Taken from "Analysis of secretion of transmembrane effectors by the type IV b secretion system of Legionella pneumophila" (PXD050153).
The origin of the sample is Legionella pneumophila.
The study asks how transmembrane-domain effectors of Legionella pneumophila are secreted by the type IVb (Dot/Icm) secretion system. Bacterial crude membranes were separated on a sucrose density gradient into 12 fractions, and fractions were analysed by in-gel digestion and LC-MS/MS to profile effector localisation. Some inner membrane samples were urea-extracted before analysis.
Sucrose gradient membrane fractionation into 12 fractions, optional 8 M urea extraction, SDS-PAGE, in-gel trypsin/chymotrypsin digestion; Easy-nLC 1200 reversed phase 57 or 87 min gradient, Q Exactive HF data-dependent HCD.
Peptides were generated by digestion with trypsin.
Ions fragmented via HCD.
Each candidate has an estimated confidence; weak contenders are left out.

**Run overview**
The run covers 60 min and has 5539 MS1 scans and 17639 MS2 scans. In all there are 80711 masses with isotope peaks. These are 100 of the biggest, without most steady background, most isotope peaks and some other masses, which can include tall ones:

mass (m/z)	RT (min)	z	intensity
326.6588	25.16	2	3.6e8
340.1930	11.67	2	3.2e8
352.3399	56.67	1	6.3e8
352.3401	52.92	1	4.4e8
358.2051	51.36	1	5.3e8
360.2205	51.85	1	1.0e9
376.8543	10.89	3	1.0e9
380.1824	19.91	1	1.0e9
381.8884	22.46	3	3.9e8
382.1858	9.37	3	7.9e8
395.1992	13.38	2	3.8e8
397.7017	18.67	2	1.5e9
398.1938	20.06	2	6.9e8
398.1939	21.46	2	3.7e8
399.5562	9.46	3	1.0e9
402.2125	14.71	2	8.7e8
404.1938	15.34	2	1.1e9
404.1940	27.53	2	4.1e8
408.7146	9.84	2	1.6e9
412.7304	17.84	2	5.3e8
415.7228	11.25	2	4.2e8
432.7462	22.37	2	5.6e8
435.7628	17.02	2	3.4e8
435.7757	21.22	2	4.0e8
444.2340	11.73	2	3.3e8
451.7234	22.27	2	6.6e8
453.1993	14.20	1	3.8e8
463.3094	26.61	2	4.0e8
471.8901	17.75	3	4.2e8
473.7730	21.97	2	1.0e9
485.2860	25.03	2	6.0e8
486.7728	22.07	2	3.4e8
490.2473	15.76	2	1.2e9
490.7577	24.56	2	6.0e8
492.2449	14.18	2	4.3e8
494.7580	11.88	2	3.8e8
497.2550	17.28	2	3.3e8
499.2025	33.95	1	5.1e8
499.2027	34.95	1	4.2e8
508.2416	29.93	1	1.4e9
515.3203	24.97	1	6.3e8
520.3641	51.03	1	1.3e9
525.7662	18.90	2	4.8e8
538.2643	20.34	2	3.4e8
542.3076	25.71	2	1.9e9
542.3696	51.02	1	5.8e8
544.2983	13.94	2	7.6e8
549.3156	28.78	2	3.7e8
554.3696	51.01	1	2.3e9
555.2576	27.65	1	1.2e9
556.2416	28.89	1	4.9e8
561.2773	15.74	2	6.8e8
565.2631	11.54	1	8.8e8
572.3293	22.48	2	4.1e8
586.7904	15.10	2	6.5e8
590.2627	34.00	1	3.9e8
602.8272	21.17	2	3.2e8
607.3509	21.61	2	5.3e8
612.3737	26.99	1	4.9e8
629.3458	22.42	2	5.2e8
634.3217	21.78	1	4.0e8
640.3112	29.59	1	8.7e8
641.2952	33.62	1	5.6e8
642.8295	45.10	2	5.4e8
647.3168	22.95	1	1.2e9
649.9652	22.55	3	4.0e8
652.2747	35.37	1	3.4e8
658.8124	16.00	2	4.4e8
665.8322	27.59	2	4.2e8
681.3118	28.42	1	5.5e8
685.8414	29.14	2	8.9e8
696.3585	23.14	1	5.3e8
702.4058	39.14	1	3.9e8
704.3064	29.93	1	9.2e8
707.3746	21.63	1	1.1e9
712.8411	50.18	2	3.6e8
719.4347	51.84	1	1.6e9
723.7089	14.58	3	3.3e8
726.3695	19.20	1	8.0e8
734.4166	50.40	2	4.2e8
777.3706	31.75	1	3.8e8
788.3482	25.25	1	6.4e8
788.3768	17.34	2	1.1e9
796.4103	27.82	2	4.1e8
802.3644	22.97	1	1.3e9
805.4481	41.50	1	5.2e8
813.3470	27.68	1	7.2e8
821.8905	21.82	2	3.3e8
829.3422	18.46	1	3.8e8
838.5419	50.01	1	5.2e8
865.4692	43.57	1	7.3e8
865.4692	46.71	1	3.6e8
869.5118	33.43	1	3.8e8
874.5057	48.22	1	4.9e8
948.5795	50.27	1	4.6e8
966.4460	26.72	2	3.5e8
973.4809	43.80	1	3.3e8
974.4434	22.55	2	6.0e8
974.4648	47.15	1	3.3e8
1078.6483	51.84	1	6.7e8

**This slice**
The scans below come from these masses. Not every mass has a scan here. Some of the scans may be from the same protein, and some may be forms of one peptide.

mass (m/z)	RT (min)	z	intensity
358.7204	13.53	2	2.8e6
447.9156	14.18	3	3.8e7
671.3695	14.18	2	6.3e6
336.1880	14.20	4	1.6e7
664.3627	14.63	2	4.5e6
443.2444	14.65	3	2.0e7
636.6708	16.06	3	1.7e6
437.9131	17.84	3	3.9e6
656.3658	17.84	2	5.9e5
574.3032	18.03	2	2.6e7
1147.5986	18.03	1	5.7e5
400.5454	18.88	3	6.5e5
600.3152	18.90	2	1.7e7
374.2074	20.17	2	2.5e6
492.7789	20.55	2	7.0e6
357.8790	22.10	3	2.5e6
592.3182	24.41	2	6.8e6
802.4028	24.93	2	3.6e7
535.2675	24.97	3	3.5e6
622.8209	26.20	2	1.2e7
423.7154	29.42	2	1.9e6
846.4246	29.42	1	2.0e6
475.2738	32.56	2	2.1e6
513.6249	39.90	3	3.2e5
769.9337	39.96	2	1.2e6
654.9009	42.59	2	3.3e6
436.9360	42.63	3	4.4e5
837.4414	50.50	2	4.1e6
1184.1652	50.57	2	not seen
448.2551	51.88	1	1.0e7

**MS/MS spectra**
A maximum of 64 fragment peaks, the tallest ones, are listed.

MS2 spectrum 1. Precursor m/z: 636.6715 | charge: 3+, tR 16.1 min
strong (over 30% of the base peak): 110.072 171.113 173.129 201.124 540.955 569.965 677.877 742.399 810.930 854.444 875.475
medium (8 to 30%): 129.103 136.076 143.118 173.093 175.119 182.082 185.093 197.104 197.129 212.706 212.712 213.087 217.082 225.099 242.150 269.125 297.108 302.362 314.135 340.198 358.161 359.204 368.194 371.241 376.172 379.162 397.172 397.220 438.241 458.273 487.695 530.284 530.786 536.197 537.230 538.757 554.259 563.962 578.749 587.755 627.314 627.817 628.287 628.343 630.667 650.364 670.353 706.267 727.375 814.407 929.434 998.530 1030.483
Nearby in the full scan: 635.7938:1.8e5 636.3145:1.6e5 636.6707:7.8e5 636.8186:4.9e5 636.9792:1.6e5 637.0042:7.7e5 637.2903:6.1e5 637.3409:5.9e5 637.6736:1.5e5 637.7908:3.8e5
Interpretation: SLSHEVTRPEVQEQIR
How sure: 0.90
Peak annotations:
175.119: y1
998.530: y8
628.343: y10^2+
677.877: y11^2+
742.399: y12^2+
810.930: y13^2+
540.955: y13^3+
854.444: y14^2+
569.965: y14^3+
201.124: b2
554.259: b5
173.129: a2
630.667: parent-H2O^3+
110.072: immonium H

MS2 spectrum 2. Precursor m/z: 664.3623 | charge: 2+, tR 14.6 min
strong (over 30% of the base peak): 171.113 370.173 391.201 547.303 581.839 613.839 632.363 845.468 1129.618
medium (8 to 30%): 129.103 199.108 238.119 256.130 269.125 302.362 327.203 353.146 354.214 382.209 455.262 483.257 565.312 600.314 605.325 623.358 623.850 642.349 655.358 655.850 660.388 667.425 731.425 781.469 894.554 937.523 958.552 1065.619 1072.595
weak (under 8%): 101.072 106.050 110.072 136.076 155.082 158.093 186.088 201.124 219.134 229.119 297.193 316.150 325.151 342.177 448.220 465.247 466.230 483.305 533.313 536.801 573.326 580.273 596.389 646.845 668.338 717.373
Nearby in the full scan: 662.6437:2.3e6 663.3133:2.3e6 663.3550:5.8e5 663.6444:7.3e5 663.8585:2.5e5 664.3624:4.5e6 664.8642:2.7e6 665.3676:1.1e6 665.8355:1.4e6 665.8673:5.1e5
Interpretation: TPGNINAIRPM(+15.99)K
How sure: 0.99
Peak annotations:
391.201: y3
547.303: y4
660.388: y5
731.425: y6
845.468: y7
958.552: y8
1072.595: y9
536.801: y9^2+
1129.618: y10
565.312: y10^2+
613.839: y11^2+
199.108: b2
256.130: b3
370.173: b4
483.257: b5
668.338: b7
937.523: b9
129.103: y1-H2O
327.203: y3-CH4SO
483.305: y4-CH4SO
596.389: y5-CH4SO
667.425: y6-CH4SO
781.469: y7-CH4SO
894.554: y8-CH4SO
1065.619: y10-CH4SO
533.313: y10-CH4SO^2+
581.839: y11-CH4SO^2+
605.325: y11-NH3^2+
238.119: b3-H2O
353.146: b4-NH3
465.247: b5-H2O
466.230: b5-NH3
580.273: b6-NH3
171.113: a2
342.177: a4
455.262: a5
632.363: parent-CH4SO^2+
655.358: parent-H2O^2+
655.850: parent-NH3^2+
155.082: int. PG
158.093: int. NA-CO
186.088: int. NA
269.125: int. PGN
382.209: int. PGNI

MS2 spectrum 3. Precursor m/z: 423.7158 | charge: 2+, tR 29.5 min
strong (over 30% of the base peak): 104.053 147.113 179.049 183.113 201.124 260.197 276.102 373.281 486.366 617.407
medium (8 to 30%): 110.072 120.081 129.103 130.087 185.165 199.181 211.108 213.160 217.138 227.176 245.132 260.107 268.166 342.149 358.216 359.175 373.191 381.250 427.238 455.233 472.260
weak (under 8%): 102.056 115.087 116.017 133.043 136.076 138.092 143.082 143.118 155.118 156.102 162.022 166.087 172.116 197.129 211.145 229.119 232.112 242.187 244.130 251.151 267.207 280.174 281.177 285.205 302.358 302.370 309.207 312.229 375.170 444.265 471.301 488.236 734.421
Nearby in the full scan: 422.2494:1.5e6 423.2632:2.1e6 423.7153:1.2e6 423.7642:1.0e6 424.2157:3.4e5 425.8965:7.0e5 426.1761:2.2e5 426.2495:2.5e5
Interpretation: VLVC(+57.02)VPC(+57.02)
How sure: 0.95
Peak annotations:
179.049: y1
276.102: y2
375.170: y3
213.160: b2
312.229: b3
472.260: b4
185.165: a2
444.265: a4
133.043: immonium C(cam)

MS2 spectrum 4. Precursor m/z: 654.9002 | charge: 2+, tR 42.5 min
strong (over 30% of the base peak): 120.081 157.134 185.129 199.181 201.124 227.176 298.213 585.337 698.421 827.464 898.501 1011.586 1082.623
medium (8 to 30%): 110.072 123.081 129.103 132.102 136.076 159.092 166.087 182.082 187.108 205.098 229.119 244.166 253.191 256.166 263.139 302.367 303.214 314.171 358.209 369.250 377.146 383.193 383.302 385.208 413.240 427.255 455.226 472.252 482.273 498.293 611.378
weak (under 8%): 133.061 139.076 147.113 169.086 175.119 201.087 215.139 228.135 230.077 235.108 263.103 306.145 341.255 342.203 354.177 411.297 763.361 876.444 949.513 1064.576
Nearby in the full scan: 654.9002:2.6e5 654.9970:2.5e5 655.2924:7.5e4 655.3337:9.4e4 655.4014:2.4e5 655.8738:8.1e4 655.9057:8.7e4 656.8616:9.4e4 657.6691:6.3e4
Interpretation: LLALAEIINNPK
How sure: 0.99
Peak annotations:
147.113: y1
244.166: y2
358.209: y3
472.252: y4
585.337: y5
698.421: y6
827.464: y7
898.501: y8
1011.586: y9
1082.623: y10
227.176: b2
298.213: b3
411.297: b4
611.378: b6
129.103: y1-H2O
455.226: y4-NH3
199.181: a2
383.302: a4
157.134: int. LA-CO
185.129: int. LA
201.087: int. AE
228.135: int. IN
256.166: int. ALA
314.171: int. LAE
369.250: int. LALA
385.208: int. ALAE
427.255: int. LAEI

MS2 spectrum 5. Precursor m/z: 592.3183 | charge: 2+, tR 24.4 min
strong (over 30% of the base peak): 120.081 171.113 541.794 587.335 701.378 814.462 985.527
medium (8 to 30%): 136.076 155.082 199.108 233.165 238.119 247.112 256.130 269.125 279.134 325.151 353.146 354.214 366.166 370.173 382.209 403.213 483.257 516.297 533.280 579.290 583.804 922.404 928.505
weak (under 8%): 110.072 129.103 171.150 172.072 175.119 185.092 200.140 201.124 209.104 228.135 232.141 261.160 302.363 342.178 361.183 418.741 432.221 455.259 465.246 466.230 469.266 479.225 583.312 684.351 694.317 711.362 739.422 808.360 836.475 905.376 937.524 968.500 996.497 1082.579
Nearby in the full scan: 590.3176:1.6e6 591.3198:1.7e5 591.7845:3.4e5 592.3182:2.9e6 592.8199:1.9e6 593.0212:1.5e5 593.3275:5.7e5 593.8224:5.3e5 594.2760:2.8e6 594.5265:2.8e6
Against scan 2, this peptide measures about 144.09 Da lighter. Recurring here: that scan's b2, b3, b4, b5 and b9. Moved by the same mass: that scan's y3 to 247.112 (y2 here), y4 to 403.213 (y3 here), y5 to 516.297 (y4 here), y6 to 587.335 (y5 here), y7 to 701.378 (y6 here).
Interpretation: TPGNINAIRPM
How sure: 0.99
Peak annotations:
247.112: y2
403.213: y3
516.297: y4
587.335: y5
701.378: y6
814.462: y7
928.505: y8
985.527: y9
1082.579: y10
541.794: y10^2+
199.108: b2
256.130: b3
370.173: b4
483.257: b5
937.524: b9
469.266: b9^2+
684.351: y6-NH3
968.500: y9-NH3
533.280: y10-NH3^2+
238.119: b3-H2O
353.146: b4-NH3
465.246: b5-H2O
466.230: b5-NH3
579.290: b6-H2O
171.113: a2
228.135: a3
342.178: a4
455.259: a5
583.312: parent-H2O^2+
583.804: parent-NH3^2+
155.082: int. PG
172.072: int. GN
269.125: int. PGN
382.209: int. PGNI

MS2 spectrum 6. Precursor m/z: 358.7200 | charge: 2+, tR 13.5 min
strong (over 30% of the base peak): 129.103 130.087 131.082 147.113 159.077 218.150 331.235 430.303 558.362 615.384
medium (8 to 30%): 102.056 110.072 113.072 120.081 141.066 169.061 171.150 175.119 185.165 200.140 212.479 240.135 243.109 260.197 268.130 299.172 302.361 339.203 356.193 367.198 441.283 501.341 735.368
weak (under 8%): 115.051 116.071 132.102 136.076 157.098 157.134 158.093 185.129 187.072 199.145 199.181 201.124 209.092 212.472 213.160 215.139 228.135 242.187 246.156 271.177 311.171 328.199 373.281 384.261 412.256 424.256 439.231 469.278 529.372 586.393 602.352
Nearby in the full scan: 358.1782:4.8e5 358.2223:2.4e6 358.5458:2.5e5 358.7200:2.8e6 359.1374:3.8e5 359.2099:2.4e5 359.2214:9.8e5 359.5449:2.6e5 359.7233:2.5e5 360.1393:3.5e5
Interpretation: TGGGALLK
How sure: 0.98
Peak annotations:
147.113: y1
260.197: y2
373.281: y3
501.341: y5
558.362: y6
615.384: y7
159.077: b2
129.103: y1-H2O
130.087: y1-NH3
242.187: y2-H2O
141.066: b2-H2O
439.231: b6-H2O
131.082: a2
243.109: int. GGGA
299.172: int. GGAL

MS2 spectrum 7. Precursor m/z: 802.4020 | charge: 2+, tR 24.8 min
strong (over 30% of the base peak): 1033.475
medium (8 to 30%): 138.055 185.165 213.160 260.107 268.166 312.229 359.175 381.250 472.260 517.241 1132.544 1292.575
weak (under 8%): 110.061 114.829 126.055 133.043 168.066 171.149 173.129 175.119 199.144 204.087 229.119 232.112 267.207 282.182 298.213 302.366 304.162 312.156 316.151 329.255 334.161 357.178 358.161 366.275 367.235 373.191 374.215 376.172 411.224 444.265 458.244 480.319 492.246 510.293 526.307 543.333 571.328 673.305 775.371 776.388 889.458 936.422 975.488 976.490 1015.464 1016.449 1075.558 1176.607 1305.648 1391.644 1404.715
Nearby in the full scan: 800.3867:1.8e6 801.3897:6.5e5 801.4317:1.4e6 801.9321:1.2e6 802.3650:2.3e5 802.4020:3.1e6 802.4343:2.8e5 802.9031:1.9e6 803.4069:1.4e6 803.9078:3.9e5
Compared with scan 3, the neutral mass is about 757.37 Da heavier. Recurring here: scan 3's b2, b3 and b4. Moved by the same mass: that scan's y1 to 936.422 (y8 here), y2 to 1033.475 (y9 here), y3 to 1132.544 (y10 here).
Interpretation: VLVC(+57.02)VPC(+57.02)GSTQVER
How sure: 0.99
Peak annotations:
175.119: y1
304.162: y2
776.388: y7
936.422: y8
1033.475: y9
517.241: y9^2+
1132.544: y10
1292.575: y11
1391.644: y12
213.160: b2
312.229: b3
472.260: b4
571.328: b5
1015.464: y9-H2O
1016.449: y9-NH3
185.165: a2
444.265: a4
543.333: a5
229.119: int. VE
232.112: int. VC(+57.02)-CO
260.107: int. VC(+57.02)
357.178: int. QVE
359.175: int. VC(+57.02)V
373.191: int. LVC(+57.02)
133.043: immonium C(cam)
Further peaks fit a co-eluting peptide: VVVETVSINTADQAR (2+, m/z 801.43): b2 199.144, b3 298.213, y3 374.215, y7 775.371, y9 975.488

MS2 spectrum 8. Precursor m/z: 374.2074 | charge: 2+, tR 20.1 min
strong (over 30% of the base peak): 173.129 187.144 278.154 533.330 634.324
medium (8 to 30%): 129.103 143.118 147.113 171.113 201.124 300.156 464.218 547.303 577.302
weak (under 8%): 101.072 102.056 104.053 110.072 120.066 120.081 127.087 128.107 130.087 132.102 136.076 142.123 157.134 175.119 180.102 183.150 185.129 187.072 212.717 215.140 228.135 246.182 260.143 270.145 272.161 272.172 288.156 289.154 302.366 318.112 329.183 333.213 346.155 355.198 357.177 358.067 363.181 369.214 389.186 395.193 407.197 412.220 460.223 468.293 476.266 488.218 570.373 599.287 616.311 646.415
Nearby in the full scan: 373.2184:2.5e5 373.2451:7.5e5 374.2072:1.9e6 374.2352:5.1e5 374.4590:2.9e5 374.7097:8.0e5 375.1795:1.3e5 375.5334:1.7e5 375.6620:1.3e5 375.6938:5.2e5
Interpretation: LGAVMEK
How sure: 0.65
Competing matches: LGAVEMK, probability 0.20
The order of two neighbouring residues is in doubt.
Peak annotations (best match):
147.113: y1
407.197: y3
577.302: y5
289.154: y5^2+
634.324: y6
171.113: b2
129.103: y1-H2O
130.087: y1-NH3
389.186: y3-H2O
616.311: y6-H2O
143.118: a2
228.135: int. GAV
102.056: immonium E
104.053: immonium M

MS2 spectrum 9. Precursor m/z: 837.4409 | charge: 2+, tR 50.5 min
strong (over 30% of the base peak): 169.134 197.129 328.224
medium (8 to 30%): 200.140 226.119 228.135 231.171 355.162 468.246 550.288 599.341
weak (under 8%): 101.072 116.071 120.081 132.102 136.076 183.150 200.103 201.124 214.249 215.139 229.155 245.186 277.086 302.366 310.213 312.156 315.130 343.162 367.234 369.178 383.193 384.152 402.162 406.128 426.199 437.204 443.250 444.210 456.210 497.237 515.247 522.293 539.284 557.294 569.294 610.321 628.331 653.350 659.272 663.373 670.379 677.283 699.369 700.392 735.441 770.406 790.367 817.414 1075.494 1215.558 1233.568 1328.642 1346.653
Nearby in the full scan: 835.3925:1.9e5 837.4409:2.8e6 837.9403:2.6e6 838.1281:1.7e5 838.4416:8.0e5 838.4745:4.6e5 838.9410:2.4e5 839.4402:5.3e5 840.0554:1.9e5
Interpretation: NIDTLLM(+15.99)EETGLPVL
How sure: 0.99
Peak annotations:
132.102: y1
231.171: y2
328.224: y3
228.135: b2
343.162: b3
444.210: b4
557.294: b5
670.379: b6
817.414: b7
1075.494: b9
1233.568: b11
1346.653: b12
310.213: y3-H2O
426.199: b4-H2O
539.284: b5-H2O
653.350: b6-NH3
1215.558: b11-H2O
1328.642: b12-H2O
200.140: a2
367.234: int. GLPV
406.128: int. M(+15.99)EE
443.250: int. IDTL

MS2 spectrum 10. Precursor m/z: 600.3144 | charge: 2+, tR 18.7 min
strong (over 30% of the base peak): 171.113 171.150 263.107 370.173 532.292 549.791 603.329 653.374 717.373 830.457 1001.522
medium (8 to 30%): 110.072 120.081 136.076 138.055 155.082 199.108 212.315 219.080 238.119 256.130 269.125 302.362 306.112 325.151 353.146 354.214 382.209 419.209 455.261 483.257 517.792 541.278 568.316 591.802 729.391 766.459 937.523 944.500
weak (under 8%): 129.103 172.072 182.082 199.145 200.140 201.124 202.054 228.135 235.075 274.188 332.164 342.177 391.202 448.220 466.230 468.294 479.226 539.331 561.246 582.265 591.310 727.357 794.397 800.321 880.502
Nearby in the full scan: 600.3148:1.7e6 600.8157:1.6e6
Compared with scan 5, the neutral mass is about 15.99 Da heavier. Recurring here: scan 5's b2, b3, b4, b5 and b9. Moved by the same mass: scan 5's y2 to 263.107, y3 to 419.209, y4 to 532.292, y5 to 603.329, y6 to 717.373.
Interpretation: TPGNINAIRPM(+15.99)
How sure: 0.99
Peak annotations:
263.107: y2
419.209: y3
532.292: y4
603.329: y5
717.373: y6
830.457: y7
944.500: y8
1001.522: y9
549.791: y10^2+
199.108: b2
256.130: b3
370.173: b4
483.257: b5
937.523: b9
517.792: b10^2+
468.294: y4-CH4SO
539.331: y5-CH4SO
653.374: y6-CH4SO
766.459: y7-CH4SO
880.502: y8-CH4SO
541.278: y10-NH3^2+
238.119: b3-H2O
353.146: b4-NH3
466.230: b5-NH3
171.113: a2
228.135: a3
342.177: a4
455.261: a5
568.316: parent-CH4SO^2+
591.310: parent-H2O^2+
591.802: parent-NH3^2+
155.082: int. PG
172.072: int. GN
269.125: int. PGN
382.209: int. PGNI

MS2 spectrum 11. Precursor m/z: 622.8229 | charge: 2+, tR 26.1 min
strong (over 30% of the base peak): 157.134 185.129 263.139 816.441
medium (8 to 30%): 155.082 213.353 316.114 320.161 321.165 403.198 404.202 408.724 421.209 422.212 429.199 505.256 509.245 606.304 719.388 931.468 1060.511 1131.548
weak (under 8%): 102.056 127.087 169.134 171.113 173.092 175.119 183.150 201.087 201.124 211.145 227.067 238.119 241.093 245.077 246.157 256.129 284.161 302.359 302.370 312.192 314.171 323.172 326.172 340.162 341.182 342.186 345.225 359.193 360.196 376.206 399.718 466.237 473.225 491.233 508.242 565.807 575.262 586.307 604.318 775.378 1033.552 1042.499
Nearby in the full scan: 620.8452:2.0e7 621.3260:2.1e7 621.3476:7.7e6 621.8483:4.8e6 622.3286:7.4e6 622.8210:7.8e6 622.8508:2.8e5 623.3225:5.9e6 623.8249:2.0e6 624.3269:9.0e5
Interpretation: IAEDPLTC(+57.02)VAR
How sure: 0.99
Peak annotations:
175.119: y1
246.157: y2
345.225: y3
505.256: y4
606.304: y5
719.388: y6
360.196: y6^2+
816.441: y7
408.724: y7^2+
931.468: y8
466.237: y8^2+
1060.511: y9
1131.548: y10
185.129: b2
314.171: b3
429.199: b4
399.718: y7-H2O^2+
1042.499: y9-H2O
508.242: b5-H2O
157.134: a2
171.113: int. VA
173.092: int. AE-CO
183.150: int. PL-CO
201.087: int. AE
211.145: int. PL
227.067: int. ED-H2O
245.077: int. ED
312.192: int. PLT
316.114: int. AED
326.172: int. DPL
102.056: immonium E

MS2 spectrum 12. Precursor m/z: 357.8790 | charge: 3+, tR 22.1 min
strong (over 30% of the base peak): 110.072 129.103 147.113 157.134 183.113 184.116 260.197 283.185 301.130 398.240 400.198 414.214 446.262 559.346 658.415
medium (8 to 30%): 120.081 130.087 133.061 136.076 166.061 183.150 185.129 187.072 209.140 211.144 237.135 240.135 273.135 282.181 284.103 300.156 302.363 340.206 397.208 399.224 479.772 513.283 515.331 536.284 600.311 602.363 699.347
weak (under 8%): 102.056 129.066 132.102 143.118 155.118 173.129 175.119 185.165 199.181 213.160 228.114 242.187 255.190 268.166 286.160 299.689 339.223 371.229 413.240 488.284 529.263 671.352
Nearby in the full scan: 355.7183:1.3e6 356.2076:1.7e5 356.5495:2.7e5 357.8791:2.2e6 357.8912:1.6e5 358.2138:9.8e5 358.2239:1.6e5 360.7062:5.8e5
Interpretation: IYHVLGEIK
How sure: 0.99
Peak annotations:
147.113: y1
260.197: y2
446.262: y4
559.346: y5
658.415: y6
398.240: y7^2+
479.772: y8^2+
414.214: b3
513.283: b4
129.103: y1-H2O
130.087: y1-NH3
242.187: y2-H2O
371.229: y3-H2O
300.156: int. LGE
399.224: int. VLGE
400.198: int. YHV
413.240: int. LGEI
102.056: immonium E
110.072: immonium H
136.076: immonium Y

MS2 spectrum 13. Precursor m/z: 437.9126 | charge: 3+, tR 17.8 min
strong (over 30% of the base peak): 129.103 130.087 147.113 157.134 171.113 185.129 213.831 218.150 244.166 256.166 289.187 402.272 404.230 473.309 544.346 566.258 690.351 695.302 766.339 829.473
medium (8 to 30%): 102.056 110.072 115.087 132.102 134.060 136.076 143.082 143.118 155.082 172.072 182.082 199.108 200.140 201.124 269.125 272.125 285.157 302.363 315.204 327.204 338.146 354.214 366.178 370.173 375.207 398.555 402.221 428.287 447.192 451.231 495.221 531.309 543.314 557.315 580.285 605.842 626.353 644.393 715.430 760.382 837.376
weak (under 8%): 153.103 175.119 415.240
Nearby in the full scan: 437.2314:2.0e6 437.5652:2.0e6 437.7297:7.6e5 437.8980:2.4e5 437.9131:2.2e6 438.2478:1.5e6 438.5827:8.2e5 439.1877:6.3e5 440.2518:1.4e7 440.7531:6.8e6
Against scan 2, the neutral mass is about 15.99 Da lighter. Recurring here: that scan's b2 and b4. Moved by the same mass: that scan's y3 to 375.207, y4 to 531.309, y5 to 644.393, y6 to 715.430, y7 to 829.473.
Interpretation: TPGNINAIRPMK
How sure: 0.99
Peak annotations:
147.113: y1
375.207: y3
531.309: y4
644.393: y5
715.430: y6
829.473: y7
415.240: y7^2+
557.315: y10^2+
605.842: y11^2+
404.230: y11^3+
199.108: b2
370.173: b4
129.103: y1-H2O
130.087: y1-NH3
171.113: a2
269.125: int. PGN
285.157: int. GNI
Further peaks fit a co-eluting peptide: AEHLDEAAALAAK (3+, m/z 437.23): y2 218.150, y3 289.187, b3 338.146, y4 402.272, b4 451.231, y5 473.309, y6 544.346, b5 566.258, b6 695.302, b7 766.339, b8 837.376

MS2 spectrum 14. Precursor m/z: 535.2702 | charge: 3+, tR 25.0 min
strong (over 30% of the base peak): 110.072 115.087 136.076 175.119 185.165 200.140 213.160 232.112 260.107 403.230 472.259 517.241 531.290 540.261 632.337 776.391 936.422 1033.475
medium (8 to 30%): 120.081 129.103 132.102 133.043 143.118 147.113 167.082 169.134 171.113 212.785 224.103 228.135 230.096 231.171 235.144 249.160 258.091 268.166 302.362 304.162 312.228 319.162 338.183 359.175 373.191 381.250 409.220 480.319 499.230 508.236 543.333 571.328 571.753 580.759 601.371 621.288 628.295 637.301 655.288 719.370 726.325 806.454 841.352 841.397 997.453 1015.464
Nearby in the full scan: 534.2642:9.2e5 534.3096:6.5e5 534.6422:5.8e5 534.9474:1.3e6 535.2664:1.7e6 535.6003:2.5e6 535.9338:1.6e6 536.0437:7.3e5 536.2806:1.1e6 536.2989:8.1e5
The same neutral mass as scan 7, in a different charge state and at about the same time. Recurring here: that scan's b4, b5, y1, y2, y7, y8, y9 and y9^2+.
Interpretation: VLVC(+57.02)VPC(+57.02)GSTQVER
How sure: 0.99
Peak annotations:
175.119: y1
304.162: y2
403.230: y3
531.290: y4
632.337: y5
719.370: y6
776.391: y7
936.422: y8
1033.475: y9
517.241: y9^2+
213.160: b2
312.228: b3
472.259: b4
571.328: b5
1015.464: y9-H2O
508.236: y9-H2O^2+
185.165: a2
543.333: a5
200.140: int. QV-CO
228.135: int. QV
230.096: int. PC(+57.02)-CO
232.112: int. VC(+57.02)-CO
258.091: int. PC(+57.02)
260.107: int. VC(+57.02)
359.175: int. VC(+57.02)V
373.191: int. LVC(+57.02)
133.043: immonium C(cam)

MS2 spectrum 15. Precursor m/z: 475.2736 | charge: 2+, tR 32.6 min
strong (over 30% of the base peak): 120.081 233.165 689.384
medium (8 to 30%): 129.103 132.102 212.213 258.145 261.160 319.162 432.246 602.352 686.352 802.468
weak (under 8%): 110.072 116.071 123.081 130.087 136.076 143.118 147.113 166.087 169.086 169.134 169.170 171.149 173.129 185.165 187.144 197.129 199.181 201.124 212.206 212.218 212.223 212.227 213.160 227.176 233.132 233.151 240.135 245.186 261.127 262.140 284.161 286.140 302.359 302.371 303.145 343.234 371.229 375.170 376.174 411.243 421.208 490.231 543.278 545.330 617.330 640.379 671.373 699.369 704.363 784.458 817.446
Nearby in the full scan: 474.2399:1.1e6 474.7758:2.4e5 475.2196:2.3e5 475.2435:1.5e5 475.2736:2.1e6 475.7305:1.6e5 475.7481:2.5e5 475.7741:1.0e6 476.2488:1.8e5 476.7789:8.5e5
Interpretation: FLSGILGDK
How sure: 0.99
Peak annotations:
147.113: y1
262.140: y2
319.162: y3
432.246: y4
545.330: y5
602.352: y6
689.384: y7
802.468: y8
261.160: b2
129.103: y1-H2O
130.087: y1-NH3
671.373: y7-H2O
784.458: y8-H2O
233.165: a2
173.129: int. LS-CO
199.181: int. IL-CO
201.124: int. LS
227.176: int. IL
240.135: int. LSG-H2O
258.145: int. LSG
286.140: int. LGD
371.229: int. LSGI
120.081: immonium F

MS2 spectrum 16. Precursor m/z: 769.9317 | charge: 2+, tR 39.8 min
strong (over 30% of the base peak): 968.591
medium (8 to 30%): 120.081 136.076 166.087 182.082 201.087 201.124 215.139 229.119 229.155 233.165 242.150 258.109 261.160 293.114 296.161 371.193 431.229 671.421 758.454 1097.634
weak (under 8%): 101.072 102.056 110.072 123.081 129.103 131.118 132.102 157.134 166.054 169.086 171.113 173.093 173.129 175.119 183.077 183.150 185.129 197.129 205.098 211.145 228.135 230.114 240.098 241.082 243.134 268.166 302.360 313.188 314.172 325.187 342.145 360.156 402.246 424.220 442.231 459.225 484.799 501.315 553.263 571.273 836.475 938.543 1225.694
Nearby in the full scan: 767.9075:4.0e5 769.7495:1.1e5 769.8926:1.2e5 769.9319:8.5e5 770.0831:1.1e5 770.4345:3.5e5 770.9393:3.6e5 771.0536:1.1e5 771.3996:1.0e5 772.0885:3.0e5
Interpretation: EALQEPLSGIVGAVR
How sure: 0.99
Peak annotations:
175.119: y1
402.246: y4
501.315: y5
671.421: y7
758.454: y8
968.591: y10
484.799: y10^2+
1097.634: y11
1225.694: y12
201.087: b2
314.172: b3
442.231: b4
571.273: b5
183.077: b2-H2O
296.161: b3-H2O
424.220: b4-H2O
553.263: b5-H2O
102.056: a1
173.093: a2
157.134: int. AL-CO
171.113: int. GI
173.129: int. LS-CO
183.150: int. PL-CO
185.129: int. AL
201.124: int. LS
211.145: int. PL
228.135: int. VGA
230.114: int. QE-CO
240.098: int. QE-H2O
242.150: int. LQ
258.109: int. QE
313.188: int. ALQ
371.193: int. LQE
101.072: immonium Q

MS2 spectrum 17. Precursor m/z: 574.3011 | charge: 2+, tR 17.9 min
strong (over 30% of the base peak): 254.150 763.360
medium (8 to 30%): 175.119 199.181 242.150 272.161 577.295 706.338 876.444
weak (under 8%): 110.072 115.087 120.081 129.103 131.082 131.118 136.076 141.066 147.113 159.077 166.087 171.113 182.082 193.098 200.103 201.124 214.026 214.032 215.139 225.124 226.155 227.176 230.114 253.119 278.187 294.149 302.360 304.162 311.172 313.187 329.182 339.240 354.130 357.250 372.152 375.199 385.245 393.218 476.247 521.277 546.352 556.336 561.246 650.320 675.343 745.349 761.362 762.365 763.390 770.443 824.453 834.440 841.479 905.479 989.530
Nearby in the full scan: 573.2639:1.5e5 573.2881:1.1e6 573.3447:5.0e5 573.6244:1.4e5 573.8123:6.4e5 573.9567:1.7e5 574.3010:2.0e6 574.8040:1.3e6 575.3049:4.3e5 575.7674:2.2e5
Interpretation: GTLIGETTAER
How sure: 0.99
Peak annotations:
175.119: y1
304.162: y2
375.199: y3
476.247: y4
577.295: y5
706.338: y6
763.360: y7
876.444: y8
989.530: y9
159.077: b2
272.161: b3
385.245: b4
745.349: y7-H2O
141.066: b2-H2O
254.150: b3-H2O
131.082: a2
357.250: a4
171.113: int. IG
199.181: int. LI-CO
215.139: int. TL
227.176: int. LI

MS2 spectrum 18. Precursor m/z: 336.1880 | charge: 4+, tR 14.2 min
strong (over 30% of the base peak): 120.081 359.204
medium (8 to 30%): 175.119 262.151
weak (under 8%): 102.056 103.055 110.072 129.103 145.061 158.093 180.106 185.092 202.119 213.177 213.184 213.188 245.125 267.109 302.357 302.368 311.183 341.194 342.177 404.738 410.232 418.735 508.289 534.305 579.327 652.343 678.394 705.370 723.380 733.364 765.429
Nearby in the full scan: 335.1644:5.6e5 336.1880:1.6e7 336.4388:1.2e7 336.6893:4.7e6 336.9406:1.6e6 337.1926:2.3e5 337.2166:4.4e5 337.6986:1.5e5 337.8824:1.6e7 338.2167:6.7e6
Interpretation: IKHEIGSAFPSR
How sure: 0.99
Peak annotations:
175.119: y1
262.151: y2
359.204: y3
180.106: y3^2+
508.289: b4
678.394: b6
765.429: b7
418.735: b8^2+
158.093: y1-NH3
245.125: y2-NH3
341.194: y3-H2O
342.177: y3-NH3
145.061: int. GS
185.092: int. PS
267.109: int. HE
102.056: immonium E
110.072: immonium H
120.081: immonium F

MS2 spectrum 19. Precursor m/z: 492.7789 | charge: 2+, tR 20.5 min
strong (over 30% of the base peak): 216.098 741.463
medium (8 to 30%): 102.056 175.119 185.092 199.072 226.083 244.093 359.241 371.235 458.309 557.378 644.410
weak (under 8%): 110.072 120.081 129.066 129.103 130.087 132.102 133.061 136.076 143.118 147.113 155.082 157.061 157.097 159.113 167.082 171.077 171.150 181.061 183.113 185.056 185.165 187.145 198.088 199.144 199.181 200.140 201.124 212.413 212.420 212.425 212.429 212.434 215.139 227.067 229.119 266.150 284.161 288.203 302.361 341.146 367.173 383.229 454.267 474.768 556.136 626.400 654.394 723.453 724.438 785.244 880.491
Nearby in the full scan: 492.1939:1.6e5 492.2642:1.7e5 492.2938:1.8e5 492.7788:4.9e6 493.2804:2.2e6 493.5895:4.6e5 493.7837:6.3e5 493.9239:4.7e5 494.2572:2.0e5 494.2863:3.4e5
Interpretation: NEPSVVALR
How sure: 0.99
Peak annotations:
175.119: y1
288.203: y2
359.241: y3
458.309: y4
557.378: y5
644.410: y6
741.463: y7
371.235: y7^2+
244.093: b2
341.146: b3
626.400: y6-H2O
723.453: y7-H2O
724.438: y7-NH3
226.083: b2-H2O
227.067: b2-NH3
216.098: a2
157.097: int. PS-CO
167.082: int. PS-H2O
171.150: int. VV-CO
185.092: int. PS
199.144: int. VV
266.150: int. PSV-H2O
284.161: int. PSV
383.229: int. PSVV
454.267: int. PSVVA
102.056: immonium E

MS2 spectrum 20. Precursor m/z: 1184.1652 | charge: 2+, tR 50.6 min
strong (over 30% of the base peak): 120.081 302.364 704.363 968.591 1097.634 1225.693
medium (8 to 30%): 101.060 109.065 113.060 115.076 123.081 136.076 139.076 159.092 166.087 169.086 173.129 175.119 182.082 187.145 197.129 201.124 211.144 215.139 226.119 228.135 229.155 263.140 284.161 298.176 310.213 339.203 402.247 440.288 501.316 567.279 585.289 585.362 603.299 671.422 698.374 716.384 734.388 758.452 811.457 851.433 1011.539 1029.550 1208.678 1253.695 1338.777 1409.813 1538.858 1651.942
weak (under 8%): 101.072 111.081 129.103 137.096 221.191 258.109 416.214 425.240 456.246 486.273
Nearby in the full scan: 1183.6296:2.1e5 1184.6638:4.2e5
Relative to scan 16, the neutral mass is about 828.47 Da heavier. The peaks in common include that scan's y1, y4, y5, y7, y8, y10, y11 and y12. Shifted by that mass: that scan's b2 to 1029.550 (b10 here).
Interpretation: TLTSAEILEALQEPLSGIVGAVR
How sure: 0.99
Peak annotations:
175.119: y1
402.247: y4
501.316: y5
671.422: y7
758.452: y8
968.591: y10
1097.634: y11
1225.693: y12
1338.777: y13
1409.813: y14
1538.858: y15
1651.942: y16
215.139: b2
603.299: b6
716.384: b7
1029.550: b10
197.129: b2-H2O
298.176: b3-H2O
456.246: b5-H2O
585.289: b6-H2O
698.374: b7-H2O
811.457: b8-H2O
1011.539: b10-H2O
187.145: a2
173.129: int. LS-CO
201.124: int. LS
211.144: int. PL
228.135: int. VGA
258.109: int. QE
101.072: immonium Q

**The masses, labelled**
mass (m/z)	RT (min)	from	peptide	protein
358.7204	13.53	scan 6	TGGGALLK	Cell shape-determining protein MreB (A0A0C9N220)
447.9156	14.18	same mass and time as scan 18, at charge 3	IKHEIGSAFPSR	Cell shape-determining protein MreB (A0A0C9N220)
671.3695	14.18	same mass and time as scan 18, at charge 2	IKHEIGSAFPSR	Cell shape-determining protein MreB (A0A0C9N220)
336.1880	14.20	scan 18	IKHEIGSAFPSR	Cell shape-determining protein MreB (A0A0C9N220)
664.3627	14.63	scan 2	TPGNINAIRPM(+15.99)K	Cell shape-determining protein MreB (A0A0C9N220)
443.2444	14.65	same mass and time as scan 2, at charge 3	TPGNINAIRPM(+15.99)K	Cell shape-determining protein MreB (A0A0C9N220)
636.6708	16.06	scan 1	SLSHEVTRPEVQEQIR	LysM peptidoglycan-binding domain-containing protein (A0AAN5PEJ2)
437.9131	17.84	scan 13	TPGNINAIRPMK	Cell shape-determining protein MreB (A0A0C9N220)
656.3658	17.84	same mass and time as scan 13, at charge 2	TPGNINAIRPMK	Cell shape-determining protein MreB (A0A0C9N220)
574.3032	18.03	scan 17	GTLIGETTAER	Cell shape-determining protein MreB (A0A0C9N220)
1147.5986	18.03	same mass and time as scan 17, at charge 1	GTLIGETTAER	Cell shape-determining protein MreB (A0A0C9N220)
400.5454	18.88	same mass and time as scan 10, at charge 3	TPGNINAIRPM(+15.99)	Cell shape-determining protein MreB (A0A0C9N220)
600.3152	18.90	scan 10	TPGNINAIRPM(+15.99)	Cell shape-determining protein MreB (A0A0C9N220)
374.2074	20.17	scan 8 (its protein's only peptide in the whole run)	LGAVMEK (uncertain)	Uncharacterized protein (A0AAN5R693), if the peptide is right (rests on one peptide)
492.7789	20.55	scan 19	NEPSVVALR	Cell shape-determining protein MreB (A0A0C9N220)
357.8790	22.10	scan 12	IYHVLGEIK	LysM peptidoglycan-binding domain-containing protein (A0AAN5PEJ2)
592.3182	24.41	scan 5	TPGNINAIRPM	Cell shape-determining protein MreB (A0A0C9N220)
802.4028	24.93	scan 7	VLVC(+57.02)VPC(+57.02)GSTQVER	Cell shape-determining protein MreB (A0A0C9N220)
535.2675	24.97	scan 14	VLVC(+57.02)VPC(+57.02)GSTQVER	Cell shape-determining protein MreB (A0A0C9N220)
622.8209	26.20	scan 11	IAEDPLTC(+57.02)VAR	Cell shape-determining protein MreB (A0A0C9N220)
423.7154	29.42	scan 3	VLVC(+57.02)VPC(+57.02)	Cell shape-determining protein MreB (A0A0C9N220)
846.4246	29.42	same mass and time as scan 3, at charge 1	VLVC(+57.02)VPC(+57.02)	Cell shape-determining protein MreB (A0A0C9N220)
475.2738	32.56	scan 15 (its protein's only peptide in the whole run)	FLSGILGDK	MFS transporter (A0AAN5Q167) (rests on one peptide)
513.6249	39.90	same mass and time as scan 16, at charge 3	EALQEPLSGIVGAVR	Cell shape-determining protein MreB (A0A0C9N220)
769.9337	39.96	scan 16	EALQEPLSGIVGAVR	Cell shape-determining protein MreB (A0A0C9N220)
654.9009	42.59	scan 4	LLALAEIINNPK	LysM peptidoglycan-binding domain-containing protein (A0AAN5PEJ2)
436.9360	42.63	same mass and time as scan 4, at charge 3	LLALAEIINNPK	LysM peptidoglycan-binding domain-containing protein (A0AAN5PEJ2)
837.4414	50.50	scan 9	NIDTLLM(+15.99)EETGLPVL	Cell shape-determining protein MreB (A0A0C9N220)
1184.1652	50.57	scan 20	TLTSAEILEALQEPLSGIVGAVR	Cell shape-determining protein MreB (A0A0C9N220)
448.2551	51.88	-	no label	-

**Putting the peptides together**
- Scans 1, 4 and 12: 3 peptides of LysM peptidoglycan-binding domain-containing protein (JBJ86_02200, A0AAN5PEJ2). These scans cover residues 42-57, 77-85 and 209-220 of its 479 residues.
- Scans 2, 3, 5, 6, 7, 9, 10, 11, 13, 14, 16, 17, 18, 19 and 20: 12 peptides of Cell shape-determining protein MreB (mreB_1, A0A0C9N220). These scans cover residues 34-42, 64-75, 108-121, 205-227, 248-270 and 292-325 of its 345 residues.